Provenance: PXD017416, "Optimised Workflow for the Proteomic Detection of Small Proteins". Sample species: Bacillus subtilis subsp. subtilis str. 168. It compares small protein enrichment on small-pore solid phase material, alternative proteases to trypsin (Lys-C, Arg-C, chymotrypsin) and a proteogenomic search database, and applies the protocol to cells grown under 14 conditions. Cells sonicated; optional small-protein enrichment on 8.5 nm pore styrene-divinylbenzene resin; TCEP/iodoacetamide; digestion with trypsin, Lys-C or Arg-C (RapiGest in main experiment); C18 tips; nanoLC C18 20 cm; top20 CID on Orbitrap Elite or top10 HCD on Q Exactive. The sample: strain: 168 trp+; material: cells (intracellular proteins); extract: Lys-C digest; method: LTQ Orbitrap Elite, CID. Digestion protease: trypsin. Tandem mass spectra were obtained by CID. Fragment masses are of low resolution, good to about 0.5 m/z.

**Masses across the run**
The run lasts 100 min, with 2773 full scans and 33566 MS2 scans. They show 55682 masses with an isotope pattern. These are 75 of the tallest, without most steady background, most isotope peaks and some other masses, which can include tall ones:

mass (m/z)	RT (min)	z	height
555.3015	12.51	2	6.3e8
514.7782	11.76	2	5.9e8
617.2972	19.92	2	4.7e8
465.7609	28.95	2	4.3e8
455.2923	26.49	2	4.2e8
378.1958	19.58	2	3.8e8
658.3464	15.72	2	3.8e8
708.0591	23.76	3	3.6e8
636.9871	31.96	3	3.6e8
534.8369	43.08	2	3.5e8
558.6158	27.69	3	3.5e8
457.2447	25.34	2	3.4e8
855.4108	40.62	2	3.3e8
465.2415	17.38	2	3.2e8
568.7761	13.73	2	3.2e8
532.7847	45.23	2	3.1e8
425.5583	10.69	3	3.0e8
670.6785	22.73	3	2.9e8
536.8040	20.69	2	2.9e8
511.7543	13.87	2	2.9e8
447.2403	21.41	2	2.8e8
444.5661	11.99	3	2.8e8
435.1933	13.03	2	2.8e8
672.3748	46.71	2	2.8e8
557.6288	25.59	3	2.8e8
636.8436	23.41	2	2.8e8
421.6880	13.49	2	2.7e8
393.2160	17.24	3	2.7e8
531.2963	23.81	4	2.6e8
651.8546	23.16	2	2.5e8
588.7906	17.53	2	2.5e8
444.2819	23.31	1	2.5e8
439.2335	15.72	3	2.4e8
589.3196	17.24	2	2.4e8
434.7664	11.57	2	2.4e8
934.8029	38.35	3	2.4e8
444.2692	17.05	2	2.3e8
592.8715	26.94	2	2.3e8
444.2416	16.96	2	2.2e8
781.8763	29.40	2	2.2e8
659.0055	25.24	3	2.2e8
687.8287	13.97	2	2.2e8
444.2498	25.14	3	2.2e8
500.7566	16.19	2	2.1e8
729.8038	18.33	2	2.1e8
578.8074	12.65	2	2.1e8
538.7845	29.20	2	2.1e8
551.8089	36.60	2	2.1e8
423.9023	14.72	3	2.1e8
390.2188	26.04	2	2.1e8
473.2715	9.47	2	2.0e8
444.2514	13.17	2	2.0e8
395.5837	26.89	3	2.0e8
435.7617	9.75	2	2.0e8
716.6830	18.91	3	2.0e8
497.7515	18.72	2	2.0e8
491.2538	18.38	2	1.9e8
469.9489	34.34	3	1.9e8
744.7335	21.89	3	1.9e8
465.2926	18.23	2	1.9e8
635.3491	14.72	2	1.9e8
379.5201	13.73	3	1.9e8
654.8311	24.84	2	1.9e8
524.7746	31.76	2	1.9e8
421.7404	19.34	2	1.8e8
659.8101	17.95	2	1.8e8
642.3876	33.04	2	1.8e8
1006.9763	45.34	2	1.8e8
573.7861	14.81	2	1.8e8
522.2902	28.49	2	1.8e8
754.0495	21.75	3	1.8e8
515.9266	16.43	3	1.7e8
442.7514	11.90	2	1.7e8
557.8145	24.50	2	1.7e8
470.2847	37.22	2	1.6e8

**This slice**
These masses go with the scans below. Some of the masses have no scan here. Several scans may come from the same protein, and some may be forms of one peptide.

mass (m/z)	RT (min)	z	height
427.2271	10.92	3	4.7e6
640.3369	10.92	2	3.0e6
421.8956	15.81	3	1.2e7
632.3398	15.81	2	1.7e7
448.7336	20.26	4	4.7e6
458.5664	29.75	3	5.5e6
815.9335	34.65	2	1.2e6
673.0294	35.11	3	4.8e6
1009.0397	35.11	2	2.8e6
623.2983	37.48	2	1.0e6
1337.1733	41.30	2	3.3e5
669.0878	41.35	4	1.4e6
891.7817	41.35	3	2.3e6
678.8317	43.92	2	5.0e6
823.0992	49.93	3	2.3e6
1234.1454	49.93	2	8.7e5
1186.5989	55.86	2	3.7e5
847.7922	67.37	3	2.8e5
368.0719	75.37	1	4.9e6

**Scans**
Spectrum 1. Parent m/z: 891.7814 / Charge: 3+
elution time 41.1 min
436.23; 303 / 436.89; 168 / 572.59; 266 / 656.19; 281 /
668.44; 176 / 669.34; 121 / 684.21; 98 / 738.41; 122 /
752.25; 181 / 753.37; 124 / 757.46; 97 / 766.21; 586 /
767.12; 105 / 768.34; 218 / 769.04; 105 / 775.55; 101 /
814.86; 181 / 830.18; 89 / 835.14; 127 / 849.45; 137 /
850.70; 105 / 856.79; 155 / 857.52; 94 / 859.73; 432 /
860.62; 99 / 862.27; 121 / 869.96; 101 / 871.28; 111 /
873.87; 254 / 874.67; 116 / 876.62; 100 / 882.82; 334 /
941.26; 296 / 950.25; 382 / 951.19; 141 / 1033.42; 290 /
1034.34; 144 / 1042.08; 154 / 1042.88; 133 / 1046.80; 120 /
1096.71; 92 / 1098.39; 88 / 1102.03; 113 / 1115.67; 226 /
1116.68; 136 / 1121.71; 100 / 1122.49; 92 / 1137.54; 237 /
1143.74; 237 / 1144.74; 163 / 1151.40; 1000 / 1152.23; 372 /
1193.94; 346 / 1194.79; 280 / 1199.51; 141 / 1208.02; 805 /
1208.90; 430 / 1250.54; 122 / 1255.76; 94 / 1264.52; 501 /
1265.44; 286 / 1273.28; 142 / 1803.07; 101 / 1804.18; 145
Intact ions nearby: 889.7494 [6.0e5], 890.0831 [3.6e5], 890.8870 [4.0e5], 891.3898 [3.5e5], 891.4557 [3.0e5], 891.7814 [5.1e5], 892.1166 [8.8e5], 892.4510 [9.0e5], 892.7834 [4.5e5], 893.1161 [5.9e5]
Possible sequences: {"EATARARDYFEGYPPSSPSFAILK": "99%"}
From: Bacilliredoxin BrxB (brxB, P54534)
Ions assigned:
m/z 436.23: b8++
m/z 572.59: y11++
m/z 656.19: b11++
m/z 684.21: b12++
m/z 766.21: b13++
m/z 775.55: y7
m/z 814.86: b14++
m/z 871.28: b8
m/z 950.25: b17++
m/z 1042.08: b19++
m/z 1046.80: y10
m/z 1115.67: b20++
m/z 1143.74: y11
m/z 1144.74: y11 isotope
m/z 1151.40: y20++ or b21++
m/z 1208.02: b22++
m/z 1264.52: b23++
m/z 1803.07: y16

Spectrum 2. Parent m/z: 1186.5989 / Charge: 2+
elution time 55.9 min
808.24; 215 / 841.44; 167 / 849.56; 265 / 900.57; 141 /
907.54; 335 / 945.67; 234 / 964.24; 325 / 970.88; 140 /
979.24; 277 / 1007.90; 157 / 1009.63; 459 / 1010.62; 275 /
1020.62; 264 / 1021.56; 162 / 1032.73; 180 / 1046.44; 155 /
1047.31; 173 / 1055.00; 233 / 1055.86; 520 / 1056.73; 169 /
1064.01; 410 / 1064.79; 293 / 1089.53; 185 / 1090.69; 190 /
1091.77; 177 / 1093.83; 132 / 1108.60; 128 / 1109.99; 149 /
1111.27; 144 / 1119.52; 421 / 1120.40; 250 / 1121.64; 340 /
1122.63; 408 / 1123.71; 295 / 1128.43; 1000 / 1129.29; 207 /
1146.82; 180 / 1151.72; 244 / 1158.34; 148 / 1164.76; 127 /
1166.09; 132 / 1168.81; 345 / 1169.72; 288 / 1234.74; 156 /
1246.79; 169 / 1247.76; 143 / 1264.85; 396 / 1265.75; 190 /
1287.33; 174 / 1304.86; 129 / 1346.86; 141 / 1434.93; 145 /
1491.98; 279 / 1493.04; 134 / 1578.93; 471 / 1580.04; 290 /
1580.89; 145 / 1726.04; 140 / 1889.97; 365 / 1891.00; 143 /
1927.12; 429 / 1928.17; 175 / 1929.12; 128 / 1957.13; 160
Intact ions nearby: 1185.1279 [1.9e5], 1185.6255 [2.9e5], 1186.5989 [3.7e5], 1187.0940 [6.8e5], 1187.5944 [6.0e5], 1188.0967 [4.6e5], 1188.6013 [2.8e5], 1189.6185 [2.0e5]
Possible sequences: {"FNAIGSGFSGGLAALC[+57.0215]RNYGLQV": "99%"}
From: Uncharacterized protein YceE (yceE, O34384)
Ions assigned:
m/z 849.56: y7
m/z 964.24: y19++
m/z 979.24: b19++
m/z 1009.63: y8
m/z 1010.62: y8 isotope
m/z 1020.62: y20++
m/z 1090.69: b12-H2O
m/z 1108.60: b12
m/z 1122.63: y9
m/z 1123.71: y9 isotope
m/z 1128.43: b22++
m/z 1264.85: y11
m/z 1265.75: y11 isotope
m/z 1346.86: b15-NH3
m/z 1434.93: y13
m/z 1491.98: y14
m/z 1493.04: y14 isotope
m/z 1578.93: y15
m/z 1580.04: y15 isotope
m/z 1726.04: y16
m/z 1927.12: y19
m/z 1928.17: y19 isotope
m/z 1957.13: b19

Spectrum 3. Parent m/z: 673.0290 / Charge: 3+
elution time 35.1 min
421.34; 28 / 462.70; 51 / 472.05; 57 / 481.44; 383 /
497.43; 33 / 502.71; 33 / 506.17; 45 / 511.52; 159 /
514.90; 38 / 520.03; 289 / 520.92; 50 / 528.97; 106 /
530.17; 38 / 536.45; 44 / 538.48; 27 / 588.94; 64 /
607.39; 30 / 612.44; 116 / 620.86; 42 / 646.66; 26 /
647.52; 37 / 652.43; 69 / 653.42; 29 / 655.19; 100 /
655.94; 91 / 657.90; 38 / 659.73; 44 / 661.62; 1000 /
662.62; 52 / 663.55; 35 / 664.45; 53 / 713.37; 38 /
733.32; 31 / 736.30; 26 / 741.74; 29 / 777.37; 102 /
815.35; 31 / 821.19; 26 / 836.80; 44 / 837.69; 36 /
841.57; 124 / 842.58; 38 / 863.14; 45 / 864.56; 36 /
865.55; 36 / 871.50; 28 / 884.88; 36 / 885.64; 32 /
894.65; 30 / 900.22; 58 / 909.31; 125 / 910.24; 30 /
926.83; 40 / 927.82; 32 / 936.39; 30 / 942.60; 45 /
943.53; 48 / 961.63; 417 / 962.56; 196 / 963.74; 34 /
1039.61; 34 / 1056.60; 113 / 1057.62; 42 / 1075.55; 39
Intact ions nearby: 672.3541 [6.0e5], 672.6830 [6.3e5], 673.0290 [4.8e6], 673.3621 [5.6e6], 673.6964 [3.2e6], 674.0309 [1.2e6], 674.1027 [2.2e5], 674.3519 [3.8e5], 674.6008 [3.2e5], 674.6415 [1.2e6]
Possible sequences: {"SIERNLQTNPSIQFLEK": "99%"}
From: HTH-type transcriptional regulator SinR (sinR, P06533)
Ions assigned:
m/z 481.44: y8++
m/z 520.03: b9-H2O++
m/z 528.97: b9++
m/z 536.45: y4
m/z 538.48: y9++
m/z 588.94: y10++
m/z 620.86: b11++
m/z 664.45: y5
m/z 777.37: y6
m/z 841.57: b7
m/z 842.58: b7 isotope
m/z 864.56: y7
m/z 871.50: b15++
m/z 909.31: y15++
m/z 942.60: b8
m/z 961.63: y8
m/z 962.56: y8 isotope
m/z 1056.60: b9

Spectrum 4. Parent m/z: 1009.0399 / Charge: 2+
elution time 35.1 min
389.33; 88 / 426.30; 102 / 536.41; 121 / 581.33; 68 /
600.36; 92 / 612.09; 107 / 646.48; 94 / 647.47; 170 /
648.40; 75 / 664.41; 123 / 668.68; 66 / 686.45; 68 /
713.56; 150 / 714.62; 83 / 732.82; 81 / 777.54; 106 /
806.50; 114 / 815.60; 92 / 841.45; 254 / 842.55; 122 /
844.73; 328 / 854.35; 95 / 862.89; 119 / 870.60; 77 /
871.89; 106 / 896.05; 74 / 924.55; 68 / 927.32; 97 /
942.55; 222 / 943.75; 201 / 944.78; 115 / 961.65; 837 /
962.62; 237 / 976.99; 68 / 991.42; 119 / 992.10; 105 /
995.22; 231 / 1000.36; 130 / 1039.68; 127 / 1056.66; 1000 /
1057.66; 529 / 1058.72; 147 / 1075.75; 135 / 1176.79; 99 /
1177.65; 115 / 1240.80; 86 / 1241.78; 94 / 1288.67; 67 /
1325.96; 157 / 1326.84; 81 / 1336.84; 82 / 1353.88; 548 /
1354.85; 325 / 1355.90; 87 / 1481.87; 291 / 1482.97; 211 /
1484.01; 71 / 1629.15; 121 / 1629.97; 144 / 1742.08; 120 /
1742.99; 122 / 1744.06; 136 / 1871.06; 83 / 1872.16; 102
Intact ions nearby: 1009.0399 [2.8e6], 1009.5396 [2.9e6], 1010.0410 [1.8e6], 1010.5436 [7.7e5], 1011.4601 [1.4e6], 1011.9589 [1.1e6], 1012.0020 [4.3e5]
Same neutral mass as scan 3, in a different charge state and at about the same time. The peaks in common include scan 3's b7, b8, b9, y4, y5, y6 and y8.
Possible sequences: {"SIERNLQTNPSIQFLEK": "99%"}
From: HTH-type transcriptional regulator SinR (sinR, P06533)
Ions assigned:
m/z 389.33: y3
m/z 536.41: y4
m/z 600.36: b5
m/z 646.48: y5-H2O
m/z 647.47: y5-NH3
m/z 648.40: y5-NH3 isotope
m/z 664.41: y5
m/z 668.68: b12-H2O++
m/z 713.56: b6
m/z 714.62: b6 isotope
m/z 777.54: y6
m/z 841.45: b7
m/z 842.55: b7 isotope
m/z 844.73: y14++
m/z 924.55: b8-H2O
m/z 942.55: b8
m/z 961.65: y8
m/z 962.62: y8 isotope
m/z 1000.36: p-H2O++
m/z 1039.68: b9-NH3
m/z 1056.66: b9
m/z 1057.66: b9 isotope
m/z 1075.75: y9
m/z 1176.79: y10
m/z 1240.80: b11
m/z 1336.84: b12-NH3
m/z 1353.88: b12
m/z 1354.85: b12 isotope
m/z 1481.87: b13
m/z 1482.97: b13 isotope
m/z 1629.15: b14
m/z 1629.97: b14 isotope
m/z 1742.08: b15
m/z 1742.99: b15 isotope
m/z 1871.06: b16
m/z 1872.16: b16 isotope

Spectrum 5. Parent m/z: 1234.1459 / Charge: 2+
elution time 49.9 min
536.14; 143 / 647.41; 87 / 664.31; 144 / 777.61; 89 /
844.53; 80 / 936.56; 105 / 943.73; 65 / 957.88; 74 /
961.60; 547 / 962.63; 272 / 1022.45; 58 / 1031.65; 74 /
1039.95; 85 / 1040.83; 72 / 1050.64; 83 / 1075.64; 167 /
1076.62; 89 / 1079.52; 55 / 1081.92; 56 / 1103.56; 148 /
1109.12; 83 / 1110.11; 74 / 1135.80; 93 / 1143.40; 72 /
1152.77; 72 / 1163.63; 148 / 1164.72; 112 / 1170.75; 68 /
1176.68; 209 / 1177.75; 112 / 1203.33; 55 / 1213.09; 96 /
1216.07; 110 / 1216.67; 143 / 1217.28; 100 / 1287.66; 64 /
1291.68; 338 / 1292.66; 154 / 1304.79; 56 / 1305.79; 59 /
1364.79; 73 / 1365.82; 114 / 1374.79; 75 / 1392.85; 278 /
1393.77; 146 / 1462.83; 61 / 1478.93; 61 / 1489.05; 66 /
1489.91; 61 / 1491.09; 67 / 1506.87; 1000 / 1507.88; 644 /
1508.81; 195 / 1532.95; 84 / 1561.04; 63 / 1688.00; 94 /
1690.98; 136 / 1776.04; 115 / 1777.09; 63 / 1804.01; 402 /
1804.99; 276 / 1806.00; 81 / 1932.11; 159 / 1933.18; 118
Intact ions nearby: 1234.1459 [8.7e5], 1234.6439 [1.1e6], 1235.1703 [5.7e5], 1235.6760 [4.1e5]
Compared with scan 4, this peptide measures about 450.21 Da heavier. Recurring here: scan 4's y5, y6, y8, y9, y10 and y14++. Shifted by that mass: scan 4's b5 to 1050.64 (b9 here), b6 to 1163.63 (b10 here), b7 to 1291.68 (b11 here), b8 to 1392.85 (b12 here), b9 to 1506.87 (b13 here).
Possible sequences: {"SYLSSIERNLQTNPSIQFLEK": "99%"}
From: HTH-type transcriptional regulator SinR (sinR, P06533)
Ions assigned:
m/z 647.41: y5-NH3
m/z 664.31: y5
m/z 777.61: y6
m/z 844.53: y14++
m/z 936.56: b8
m/z 961.60: y8
m/z 962.63: y8 isotope
m/z 1022.45: a9
m/z 1050.64: b9
m/z 1075.64: y9
m/z 1076.62: y9 isotope
m/z 1109.12: y19++
m/z 1163.63: b10
m/z 1164.72: b10 isotope
m/z 1176.68: y10
m/z 1177.75: y10 isotope
m/z 1287.66: y11-NH3
m/z 1291.68: b11
m/z 1292.66: b11 isotope
m/z 1304.79: y11
m/z 1364.79: a12
m/z 1374.79: b12-H2O
m/z 1392.85: b12
m/z 1393.77: b12 isotope
m/z 1506.87: b13
m/z 1507.88: b13 isotope
m/z 1688.00: y14
m/z 1690.98: b15
m/z 1776.04: a16
m/z 1804.01: b16
m/z 1804.99: b16 isotope
m/z 1932.11: b17
m/z 1933.18: b17 isotope

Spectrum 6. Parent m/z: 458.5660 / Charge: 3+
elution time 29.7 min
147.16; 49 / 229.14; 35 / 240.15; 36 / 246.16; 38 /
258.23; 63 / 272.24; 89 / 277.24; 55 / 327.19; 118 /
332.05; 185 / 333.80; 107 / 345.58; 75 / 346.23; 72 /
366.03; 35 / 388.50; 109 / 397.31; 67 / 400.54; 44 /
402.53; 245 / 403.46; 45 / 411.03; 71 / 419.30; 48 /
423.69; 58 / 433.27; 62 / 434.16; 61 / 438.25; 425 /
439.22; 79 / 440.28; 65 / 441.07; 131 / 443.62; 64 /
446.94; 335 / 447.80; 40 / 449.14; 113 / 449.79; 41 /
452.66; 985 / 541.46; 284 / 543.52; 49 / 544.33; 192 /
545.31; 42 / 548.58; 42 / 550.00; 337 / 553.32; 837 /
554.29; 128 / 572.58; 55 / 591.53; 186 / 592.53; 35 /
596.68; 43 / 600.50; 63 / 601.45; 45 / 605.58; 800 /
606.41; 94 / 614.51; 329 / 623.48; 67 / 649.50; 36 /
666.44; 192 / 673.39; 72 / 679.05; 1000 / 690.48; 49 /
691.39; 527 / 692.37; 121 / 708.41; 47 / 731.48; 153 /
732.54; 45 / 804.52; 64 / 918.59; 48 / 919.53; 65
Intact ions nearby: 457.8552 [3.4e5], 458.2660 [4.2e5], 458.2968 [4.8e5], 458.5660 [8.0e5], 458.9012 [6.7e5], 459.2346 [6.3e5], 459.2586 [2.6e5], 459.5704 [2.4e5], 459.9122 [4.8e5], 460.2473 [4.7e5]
Possible sequences: {"QFREFLDYQK": "99%"}
From: HTH-type transcriptional regulator SinR (sinR, P06533)
Ions assigned:
m/z 147.16: y1
m/z 333.80: y5++
m/z 402.53: b6-H2O++
m/z 438.25: y3
m/z 439.22: y3 isotope
m/z 452.66: p-H2O+++
m/z 544.33: b4-NH3
m/z 545.31: b4-NH3 isotope
m/z 550.00: y8++
m/z 553.32: y4
m/z 554.29: y4 isotope
m/z 605.58: b9-H2O++
m/z 614.51: b9++
m/z 623.48: y9++
m/z 666.44: y5
m/z 708.41: b5

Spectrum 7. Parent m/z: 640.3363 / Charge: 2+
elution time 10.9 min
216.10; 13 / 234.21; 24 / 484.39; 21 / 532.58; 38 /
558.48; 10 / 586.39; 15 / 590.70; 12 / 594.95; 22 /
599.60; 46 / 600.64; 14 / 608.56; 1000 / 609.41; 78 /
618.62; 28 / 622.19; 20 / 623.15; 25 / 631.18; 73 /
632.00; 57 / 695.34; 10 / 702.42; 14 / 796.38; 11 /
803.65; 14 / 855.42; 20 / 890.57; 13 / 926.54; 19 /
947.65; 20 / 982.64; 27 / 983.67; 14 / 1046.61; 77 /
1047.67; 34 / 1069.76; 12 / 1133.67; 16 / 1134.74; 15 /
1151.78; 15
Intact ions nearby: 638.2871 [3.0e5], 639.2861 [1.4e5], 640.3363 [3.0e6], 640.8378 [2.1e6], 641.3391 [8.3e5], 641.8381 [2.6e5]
Possible sequences: {"LVRDAM[+15.9949]TSGVSK": "90%"}
From: HTH-type transcriptional regulator SinR (sinR, P06533)
Ions assigned:
m/z 234.21: y2
m/z 484.39: b4
m/z 702.42: b6
m/z 890.57: b8
m/z 947.65: b9
m/z 1046.61: b10
m/z 1047.67: b10 isotope
m/z 1133.67: b11

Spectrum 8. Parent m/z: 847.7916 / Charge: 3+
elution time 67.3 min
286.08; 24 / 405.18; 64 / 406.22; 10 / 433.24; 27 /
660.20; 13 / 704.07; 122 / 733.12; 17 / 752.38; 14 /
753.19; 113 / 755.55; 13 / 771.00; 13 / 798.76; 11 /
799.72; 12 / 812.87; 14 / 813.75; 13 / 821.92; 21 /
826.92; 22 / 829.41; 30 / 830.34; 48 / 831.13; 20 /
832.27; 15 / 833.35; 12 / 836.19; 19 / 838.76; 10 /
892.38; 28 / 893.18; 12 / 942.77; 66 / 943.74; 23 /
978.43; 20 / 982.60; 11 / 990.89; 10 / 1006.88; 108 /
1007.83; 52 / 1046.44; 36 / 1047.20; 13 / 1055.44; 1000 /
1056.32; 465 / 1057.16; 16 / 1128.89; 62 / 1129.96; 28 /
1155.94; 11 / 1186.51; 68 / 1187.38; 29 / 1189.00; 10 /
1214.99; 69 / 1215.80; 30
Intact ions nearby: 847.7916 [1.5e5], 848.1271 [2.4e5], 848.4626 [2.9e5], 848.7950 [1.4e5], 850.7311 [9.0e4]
Possible sequences: {"IGDFPGATSVYDLTSFDLIRLIK": "99%"}
From: Bifunctional homocysteine S-methyltransferase/5,10-methylenetetrahydrofolate reductase (yitJ, O06745)
Ions assigned:
m/z 286.08: b3
m/z 405.18: a4
m/z 433.24: b4
m/z 704.07: y19+++
m/z 753.19: y20+++
m/z 892.38: y15++
m/z 942.77: y16++
m/z 978.43: y17++
m/z 1006.88: y18++ or b19++
m/z 1055.44: y19++
m/z 1128.89: y20++
m/z 1186.51: y21++
m/z 1214.99: y22++

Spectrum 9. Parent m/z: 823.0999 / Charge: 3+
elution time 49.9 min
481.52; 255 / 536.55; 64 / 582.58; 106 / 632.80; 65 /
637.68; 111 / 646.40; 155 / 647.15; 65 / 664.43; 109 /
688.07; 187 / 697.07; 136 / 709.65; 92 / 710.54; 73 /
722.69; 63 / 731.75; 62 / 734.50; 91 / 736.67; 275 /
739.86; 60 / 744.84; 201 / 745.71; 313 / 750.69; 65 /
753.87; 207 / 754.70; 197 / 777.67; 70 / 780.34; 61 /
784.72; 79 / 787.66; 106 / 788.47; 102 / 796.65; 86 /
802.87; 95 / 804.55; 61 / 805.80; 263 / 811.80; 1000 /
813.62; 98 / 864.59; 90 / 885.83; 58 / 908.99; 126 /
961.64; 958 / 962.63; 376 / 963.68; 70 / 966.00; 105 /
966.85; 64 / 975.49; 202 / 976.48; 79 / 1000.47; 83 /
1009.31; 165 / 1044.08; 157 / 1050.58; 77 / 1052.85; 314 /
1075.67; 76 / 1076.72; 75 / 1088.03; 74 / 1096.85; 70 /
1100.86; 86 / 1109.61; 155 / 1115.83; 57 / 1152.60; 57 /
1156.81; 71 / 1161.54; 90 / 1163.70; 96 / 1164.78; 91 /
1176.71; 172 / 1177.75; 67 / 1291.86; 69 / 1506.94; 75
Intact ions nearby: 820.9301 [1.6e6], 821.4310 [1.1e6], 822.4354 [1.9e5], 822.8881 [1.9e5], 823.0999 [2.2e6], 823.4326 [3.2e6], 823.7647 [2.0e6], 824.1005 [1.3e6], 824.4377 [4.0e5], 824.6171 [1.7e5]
The same neutral mass as scan 5, at another charge and at about the same time. Recurring here: that scan's b10, b11, b13, y5, y6, y8, y9 and y10.
Possible sequences: {"SYLSSIERNLQTNPSIQFLEK": "99%"}
From: HTH-type transcriptional regulator SinR (sinR, P06533)
Ions assigned:
m/z 481.52: y8++
m/z 536.55: y4
m/z 582.58: b10++
m/z 637.68: b11-H2O++
m/z 646.40: b11++ or y5-H2O
m/z 664.43: y5
m/z 688.07: b12-H2O++
m/z 697.07: b12++
m/z 709.65: y12++
m/z 739.86: y19+++
m/z 753.87: b13++
m/z 777.67: y6
m/z 780.34: b7
m/z 802.87: b14++
m/z 864.59: y7
m/z 908.99: y15++
m/z 961.64: y8
m/z 962.63: y8 isotope
m/z 966.00: y16++
m/z 1009.31: y17++
m/z 1050.58: b9
m/z 1052.85: y18++
m/z 1075.67: y9
m/z 1096.85: b19++
m/z 1161.54: b20++
m/z 1163.70: b10
m/z 1176.71: y10
m/z 1177.75: y10 isotope
m/z 1291.86: b11
m/z 1506.94: b13

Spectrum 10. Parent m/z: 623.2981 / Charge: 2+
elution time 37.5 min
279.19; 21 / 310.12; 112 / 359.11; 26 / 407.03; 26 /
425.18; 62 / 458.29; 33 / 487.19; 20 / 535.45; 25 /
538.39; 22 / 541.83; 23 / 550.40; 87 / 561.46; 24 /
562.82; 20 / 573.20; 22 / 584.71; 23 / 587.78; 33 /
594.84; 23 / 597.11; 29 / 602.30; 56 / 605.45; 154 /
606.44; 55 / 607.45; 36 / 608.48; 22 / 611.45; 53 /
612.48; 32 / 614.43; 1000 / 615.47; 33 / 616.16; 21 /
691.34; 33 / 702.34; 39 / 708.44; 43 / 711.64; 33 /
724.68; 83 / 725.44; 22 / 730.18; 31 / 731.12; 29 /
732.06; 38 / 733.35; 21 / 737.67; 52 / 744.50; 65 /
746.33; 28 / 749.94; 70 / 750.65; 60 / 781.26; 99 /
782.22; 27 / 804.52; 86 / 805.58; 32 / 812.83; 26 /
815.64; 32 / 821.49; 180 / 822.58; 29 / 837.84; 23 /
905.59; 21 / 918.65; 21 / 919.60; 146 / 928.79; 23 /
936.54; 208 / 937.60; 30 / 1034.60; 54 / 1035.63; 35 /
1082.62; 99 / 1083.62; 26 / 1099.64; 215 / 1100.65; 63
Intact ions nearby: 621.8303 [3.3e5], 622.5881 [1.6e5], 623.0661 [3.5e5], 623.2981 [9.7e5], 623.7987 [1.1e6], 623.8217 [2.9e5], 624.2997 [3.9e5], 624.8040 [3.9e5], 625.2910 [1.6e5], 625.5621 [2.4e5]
Relative to scan 6, the neutral mass is about 128.09 Da lighter. The peaks in common include scan 6's b5. Shifted by that mass: scan 6's y3 to 310.12 (y2 here), y4 to 425.18 (y3 here), y5 to 538.39 (y4 here).
Possible sequences: {"QFREFLDYQ": "99%"}
From: HTH-type transcriptional regulator SinR (sinR, P06533)
Ions assigned:
m/z 310.12: y2
m/z 425.18: y3
m/z 538.39: y4
m/z 550.40: b8++ or y8-H2O++
m/z 561.46: b4
m/z 614.43: p-H2O++
m/z 691.34: b5-NH3
m/z 708.44: b5
m/z 804.52: b6-NH3
m/z 805.58: b6-NH3 isotope
m/z 821.49: b6
m/z 822.58: b6 isotope
m/z 919.60: b7-NH3
m/z 936.54: b7
m/z 937.60: b7 isotope
m/z 1082.62: b8-NH3
m/z 1083.62: b8-NH3 isotope
m/z 1099.64: b8

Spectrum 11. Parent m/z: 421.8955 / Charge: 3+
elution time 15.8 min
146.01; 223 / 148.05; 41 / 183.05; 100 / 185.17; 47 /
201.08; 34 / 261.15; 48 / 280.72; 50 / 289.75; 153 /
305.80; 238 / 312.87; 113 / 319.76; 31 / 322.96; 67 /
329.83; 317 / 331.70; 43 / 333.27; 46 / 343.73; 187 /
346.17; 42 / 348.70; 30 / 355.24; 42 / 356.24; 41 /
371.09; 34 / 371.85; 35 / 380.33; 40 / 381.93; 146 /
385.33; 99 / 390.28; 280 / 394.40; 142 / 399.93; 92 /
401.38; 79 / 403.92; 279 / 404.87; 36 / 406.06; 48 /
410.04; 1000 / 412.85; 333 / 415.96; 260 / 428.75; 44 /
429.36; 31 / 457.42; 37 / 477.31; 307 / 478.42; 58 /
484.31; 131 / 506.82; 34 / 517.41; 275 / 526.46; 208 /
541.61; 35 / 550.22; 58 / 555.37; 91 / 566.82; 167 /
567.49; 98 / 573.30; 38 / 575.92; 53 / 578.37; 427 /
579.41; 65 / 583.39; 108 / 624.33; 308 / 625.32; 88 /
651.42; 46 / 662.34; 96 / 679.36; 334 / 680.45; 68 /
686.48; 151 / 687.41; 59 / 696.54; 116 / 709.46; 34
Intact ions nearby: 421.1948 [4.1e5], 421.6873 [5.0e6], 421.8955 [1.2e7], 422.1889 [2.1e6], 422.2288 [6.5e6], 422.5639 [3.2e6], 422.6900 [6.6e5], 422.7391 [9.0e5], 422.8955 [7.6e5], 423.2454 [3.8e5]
Possible sequences: {"LVRDAMTSGVSK": "99%"}
From: HTH-type transcriptional regulator SinR (sinR, P06533)
Ions assigned:
m/z 289.75: y6++
m/z 333.27: y3
m/z 343.73: b6++
m/z 355.24: y7++
m/z 381.93: y8-H2O++
m/z 385.33: b7-H2O++
m/z 390.28: y4
m/z 394.40: b7++
m/z 415.96: p-H2O+++
m/z 477.31: y5
m/z 478.42: y5 isotope
m/z 484.31: b4
m/z 517.41: y10-H2O++
m/z 526.46: y10++
m/z 555.37: b5
m/z 566.82: y11-H2O++
m/z 575.92: y11++
m/z 578.37: y6
m/z 579.41: y6 isotope
m/z 686.48: b6
m/z 687.41: b6 isotope
m/z 709.46: y7

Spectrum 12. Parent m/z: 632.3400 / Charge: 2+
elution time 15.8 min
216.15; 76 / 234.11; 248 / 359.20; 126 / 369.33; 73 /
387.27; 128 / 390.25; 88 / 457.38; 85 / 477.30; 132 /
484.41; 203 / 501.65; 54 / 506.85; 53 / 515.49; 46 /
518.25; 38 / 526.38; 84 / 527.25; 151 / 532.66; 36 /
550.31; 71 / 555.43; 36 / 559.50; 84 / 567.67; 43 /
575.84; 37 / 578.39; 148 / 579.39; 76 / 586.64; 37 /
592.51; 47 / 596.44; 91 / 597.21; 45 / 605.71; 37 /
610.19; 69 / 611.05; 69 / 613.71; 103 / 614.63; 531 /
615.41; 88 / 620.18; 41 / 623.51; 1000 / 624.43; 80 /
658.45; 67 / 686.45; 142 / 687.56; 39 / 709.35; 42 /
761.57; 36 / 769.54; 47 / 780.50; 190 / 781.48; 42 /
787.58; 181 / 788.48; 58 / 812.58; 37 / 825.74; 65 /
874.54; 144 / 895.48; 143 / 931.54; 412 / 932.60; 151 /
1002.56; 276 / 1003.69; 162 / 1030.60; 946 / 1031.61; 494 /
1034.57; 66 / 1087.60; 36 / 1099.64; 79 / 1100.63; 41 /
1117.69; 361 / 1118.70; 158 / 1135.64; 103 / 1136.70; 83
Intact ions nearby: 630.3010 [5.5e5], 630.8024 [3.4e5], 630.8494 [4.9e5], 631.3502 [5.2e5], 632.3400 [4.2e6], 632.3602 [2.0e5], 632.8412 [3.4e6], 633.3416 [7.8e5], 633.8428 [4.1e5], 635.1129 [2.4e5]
The same neutral mass as scan 11, at another charge and at about the same time. The peaks in common include scan 11's b5, b6, y4, y5, y6, y7, y10++ and y11++.
Possible sequences: {"LVRDAMTSGVSK": "99%"}
From: HTH-type transcriptional regulator SinR (sinR, P06533)
Ions assigned:
m/z 216.15: y2-H2O
m/z 234.11: y2
m/z 369.33: b3
m/z 390.25: y4
m/z 477.30: y5
m/z 484.41: b4
m/z 526.38: y10++
m/z 555.43: b5
m/z 559.50: b11++
m/z 575.84: y11++
m/z 578.39: y6
m/z 623.51: p-H2O++
m/z 658.45: a6
m/z 686.45: b6
m/z 687.56: b6 isotope
m/z 709.35: y7
m/z 769.54: b7-H2O
m/z 780.50: y8
m/z 781.48: y8 isotope
m/z 787.58: b7
m/z 788.48: b7 isotope
m/z 874.54: b8
m/z 895.48: y9
m/z 931.54: b9
m/z 932.60: b9 isotope
m/z 1030.60: b10
m/z 1031.61: b10 isotope
m/z 1034.57: y10-NH3
m/z 1099.64: b11-H2O
m/z 1117.69: b11
m/z 1118.70: b11 isotope

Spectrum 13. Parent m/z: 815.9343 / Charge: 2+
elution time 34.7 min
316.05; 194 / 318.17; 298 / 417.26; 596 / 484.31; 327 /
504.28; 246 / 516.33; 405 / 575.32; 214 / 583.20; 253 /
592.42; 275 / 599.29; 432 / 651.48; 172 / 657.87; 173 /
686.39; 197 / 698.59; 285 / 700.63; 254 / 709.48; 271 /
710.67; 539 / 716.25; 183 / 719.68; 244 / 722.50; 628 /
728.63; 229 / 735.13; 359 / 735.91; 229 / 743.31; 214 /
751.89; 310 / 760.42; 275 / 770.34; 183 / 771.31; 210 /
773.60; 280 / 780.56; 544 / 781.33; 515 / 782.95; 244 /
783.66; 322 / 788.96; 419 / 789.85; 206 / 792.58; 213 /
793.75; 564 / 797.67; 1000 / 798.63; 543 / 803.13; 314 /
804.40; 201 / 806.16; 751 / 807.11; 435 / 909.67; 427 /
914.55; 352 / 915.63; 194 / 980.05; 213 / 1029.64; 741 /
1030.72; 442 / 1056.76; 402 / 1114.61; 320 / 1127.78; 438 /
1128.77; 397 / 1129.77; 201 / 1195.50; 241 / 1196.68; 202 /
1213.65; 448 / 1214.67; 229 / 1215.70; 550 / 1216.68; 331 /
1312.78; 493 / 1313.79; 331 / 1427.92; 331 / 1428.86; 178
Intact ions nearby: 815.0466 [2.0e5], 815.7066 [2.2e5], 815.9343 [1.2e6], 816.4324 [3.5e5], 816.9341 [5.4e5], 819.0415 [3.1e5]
Possible sequences: {"RPDQLVTVFAGQD[+57.0215]K": "45%"}
From: Bacilliredoxin BrxB (brxB, P54534), if the peptide is right
Ions assigned:
m/z 504.28: y4
m/z 575.32: y5
m/z 592.42: b5-H2O
m/z 709.48: b6
m/z 722.50: y6
m/z 792.58: b7-H2O
m/z 909.67: b8
m/z 1056.76: b9
m/z 1127.78: b10
m/z 1312.78: b12
m/z 1313.79: b12 isotope

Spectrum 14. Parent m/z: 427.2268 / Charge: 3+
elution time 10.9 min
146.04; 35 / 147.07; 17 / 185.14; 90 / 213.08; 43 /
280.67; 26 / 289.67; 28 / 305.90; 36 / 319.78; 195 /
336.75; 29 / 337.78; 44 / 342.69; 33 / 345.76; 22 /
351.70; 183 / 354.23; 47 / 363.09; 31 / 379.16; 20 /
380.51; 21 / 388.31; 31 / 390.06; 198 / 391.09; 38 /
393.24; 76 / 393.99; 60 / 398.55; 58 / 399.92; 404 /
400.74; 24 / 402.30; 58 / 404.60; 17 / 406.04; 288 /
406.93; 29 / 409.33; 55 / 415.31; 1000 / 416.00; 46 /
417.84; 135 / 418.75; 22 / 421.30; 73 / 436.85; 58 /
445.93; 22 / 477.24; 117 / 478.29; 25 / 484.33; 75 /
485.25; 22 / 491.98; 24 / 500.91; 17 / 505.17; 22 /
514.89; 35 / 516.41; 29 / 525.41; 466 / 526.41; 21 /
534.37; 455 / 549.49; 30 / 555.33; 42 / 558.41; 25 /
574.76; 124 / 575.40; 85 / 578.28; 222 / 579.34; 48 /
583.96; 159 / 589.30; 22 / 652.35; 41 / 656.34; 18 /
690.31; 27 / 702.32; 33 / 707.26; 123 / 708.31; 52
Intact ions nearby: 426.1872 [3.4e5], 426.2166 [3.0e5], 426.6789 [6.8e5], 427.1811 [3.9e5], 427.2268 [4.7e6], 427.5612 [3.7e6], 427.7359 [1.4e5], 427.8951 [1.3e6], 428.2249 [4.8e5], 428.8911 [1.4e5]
Relative to scan 12, the neutral mass is about 15.99 Da heavier. The peaks in common include scan 12's b4, b5, y4, y5 and y6. Moved by the same mass, divided by the ion's charge: scan 12's b6 to 702.32, y10++ to 534.37, y11++ to 583.96.
Possible sequences: {"LVRDAM[+15.9949]TSGVSK": "99%"}
From: HTH-type transcriptional regulator SinR (sinR, P06533)
Ions assigned:
m/z 185.14: a2 or b3++
m/z 213.08: b2
m/z 351.70: b6++
m/z 390.06: y4
m/z 391.09: y4 isotope
m/z 477.24: y5
m/z 478.29: y5 isotope
m/z 484.33: b4
m/z 485.25: b4 isotope
m/z 525.41: y10-H2O++
m/z 534.37: y10++
m/z 555.33: b5
m/z 574.76: y11-H2O++
m/z 578.28: y6
m/z 579.34: y6 isotope
m/z 583.96: y11++
m/z 702.32: b6
m/z 707.26: y7-H2O
m/z 708.31: y7-H2O isotope

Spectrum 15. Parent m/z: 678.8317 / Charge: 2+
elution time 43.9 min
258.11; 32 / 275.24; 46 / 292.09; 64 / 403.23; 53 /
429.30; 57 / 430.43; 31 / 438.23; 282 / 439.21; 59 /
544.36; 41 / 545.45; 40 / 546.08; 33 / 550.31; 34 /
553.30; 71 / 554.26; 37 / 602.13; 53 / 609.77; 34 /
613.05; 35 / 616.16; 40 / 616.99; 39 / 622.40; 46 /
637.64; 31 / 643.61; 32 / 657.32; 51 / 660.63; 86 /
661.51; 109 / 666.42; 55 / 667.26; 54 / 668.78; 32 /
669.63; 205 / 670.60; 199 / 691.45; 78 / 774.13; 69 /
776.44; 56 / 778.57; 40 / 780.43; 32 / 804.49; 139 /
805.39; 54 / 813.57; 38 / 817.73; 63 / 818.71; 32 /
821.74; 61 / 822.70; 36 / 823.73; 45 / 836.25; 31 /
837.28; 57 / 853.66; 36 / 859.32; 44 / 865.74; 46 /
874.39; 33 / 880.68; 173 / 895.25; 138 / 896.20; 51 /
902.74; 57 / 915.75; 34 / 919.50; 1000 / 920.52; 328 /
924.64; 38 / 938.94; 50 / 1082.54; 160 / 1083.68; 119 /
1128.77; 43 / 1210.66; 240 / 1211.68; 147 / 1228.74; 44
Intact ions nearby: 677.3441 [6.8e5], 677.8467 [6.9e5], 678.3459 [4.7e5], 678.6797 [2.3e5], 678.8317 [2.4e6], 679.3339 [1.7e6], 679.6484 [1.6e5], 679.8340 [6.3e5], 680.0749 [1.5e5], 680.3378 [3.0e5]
Relative to scan 6, the neutral mass is about 17.03 Da lighter. Recurring here: that scan's y3, y4 and y5. Shifted by that mass: scan 6's b5 to 691.45.
Possible sequences: {"[-17.0265]-QFREFLDYQK": "99%"}
From: HTH-type transcriptional regulator SinR (sinR, P06533)
Ions assigned:
m/z 258.11: y2-NH3
m/z 275.24: y2
m/z 438.23: y3
m/z 439.21: y3 isotope
m/z 544.36: b4
m/z 553.30: y4
m/z 666.42: y5
m/z 669.63: p-H2O++
m/z 691.45: b5
m/z 776.44: a6
m/z 804.49: b6
m/z 805.39: b6 isotope
m/z 813.57: y6
m/z 919.50: b7
m/z 920.52: b7 isotope
m/z 1082.54: b8
m/z 1083.68: b8 isotope
m/z 1210.66: b9
m/z 1211.68: b9 isotope
m/z 1228.74: y9-NH3

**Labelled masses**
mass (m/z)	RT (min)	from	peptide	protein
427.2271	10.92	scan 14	LVRDAM[+15.9949]TSGVSK	sinR
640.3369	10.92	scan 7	LVRDAM[+15.9949]TSGVSK	sinR
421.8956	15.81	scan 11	LVRDAMTSGVSK	sinR
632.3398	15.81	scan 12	LVRDAMTSGVSK	sinR
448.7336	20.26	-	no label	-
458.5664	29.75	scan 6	QFREFLDYQK	sinR
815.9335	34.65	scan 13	RPDQLVTVFAGQD[+57.0215]K (only a guess)	brxB, if the peptide is right
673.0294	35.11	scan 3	SIERNLQTNPSIQFLEK	sinR
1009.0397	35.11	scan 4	SIERNLQTNPSIQFLEK	sinR
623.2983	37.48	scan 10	QFREFLDYQ	sinR
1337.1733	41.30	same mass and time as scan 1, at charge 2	EATARARDYFEGYPPSSPSFAILK	brxB
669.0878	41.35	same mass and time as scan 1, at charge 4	EATARARDYFEGYPPSSPSFAILK	brxB
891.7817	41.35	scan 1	EATARARDYFEGYPPSSPSFAILK	brxB
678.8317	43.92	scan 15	[-17.0265]-QFREFLDYQK	sinR
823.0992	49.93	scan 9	SYLSSIERNLQTNPSIQFLEK	sinR
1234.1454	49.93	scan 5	SYLSSIERNLQTNPSIQFLEK	sinR
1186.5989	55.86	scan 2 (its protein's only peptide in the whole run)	FNAIGSGFSGGLAALC[+57.0215]RNYGLQV	yceE (rests on one peptide)
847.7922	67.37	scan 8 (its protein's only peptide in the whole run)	IGDFPGATSVYDLTSFDLIRLIK	yitJ (rests on one peptide)
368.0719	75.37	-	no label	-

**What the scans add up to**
- Scans 3, 4, 5, 6, 7, 9, 10, 11, 12, 14 and 15: 5 peptides of HTH-type transcriptional regulator SinR (sinR, P06533). These scans cover residues 29-49, 81-92 and 94-103 of its 111 residues.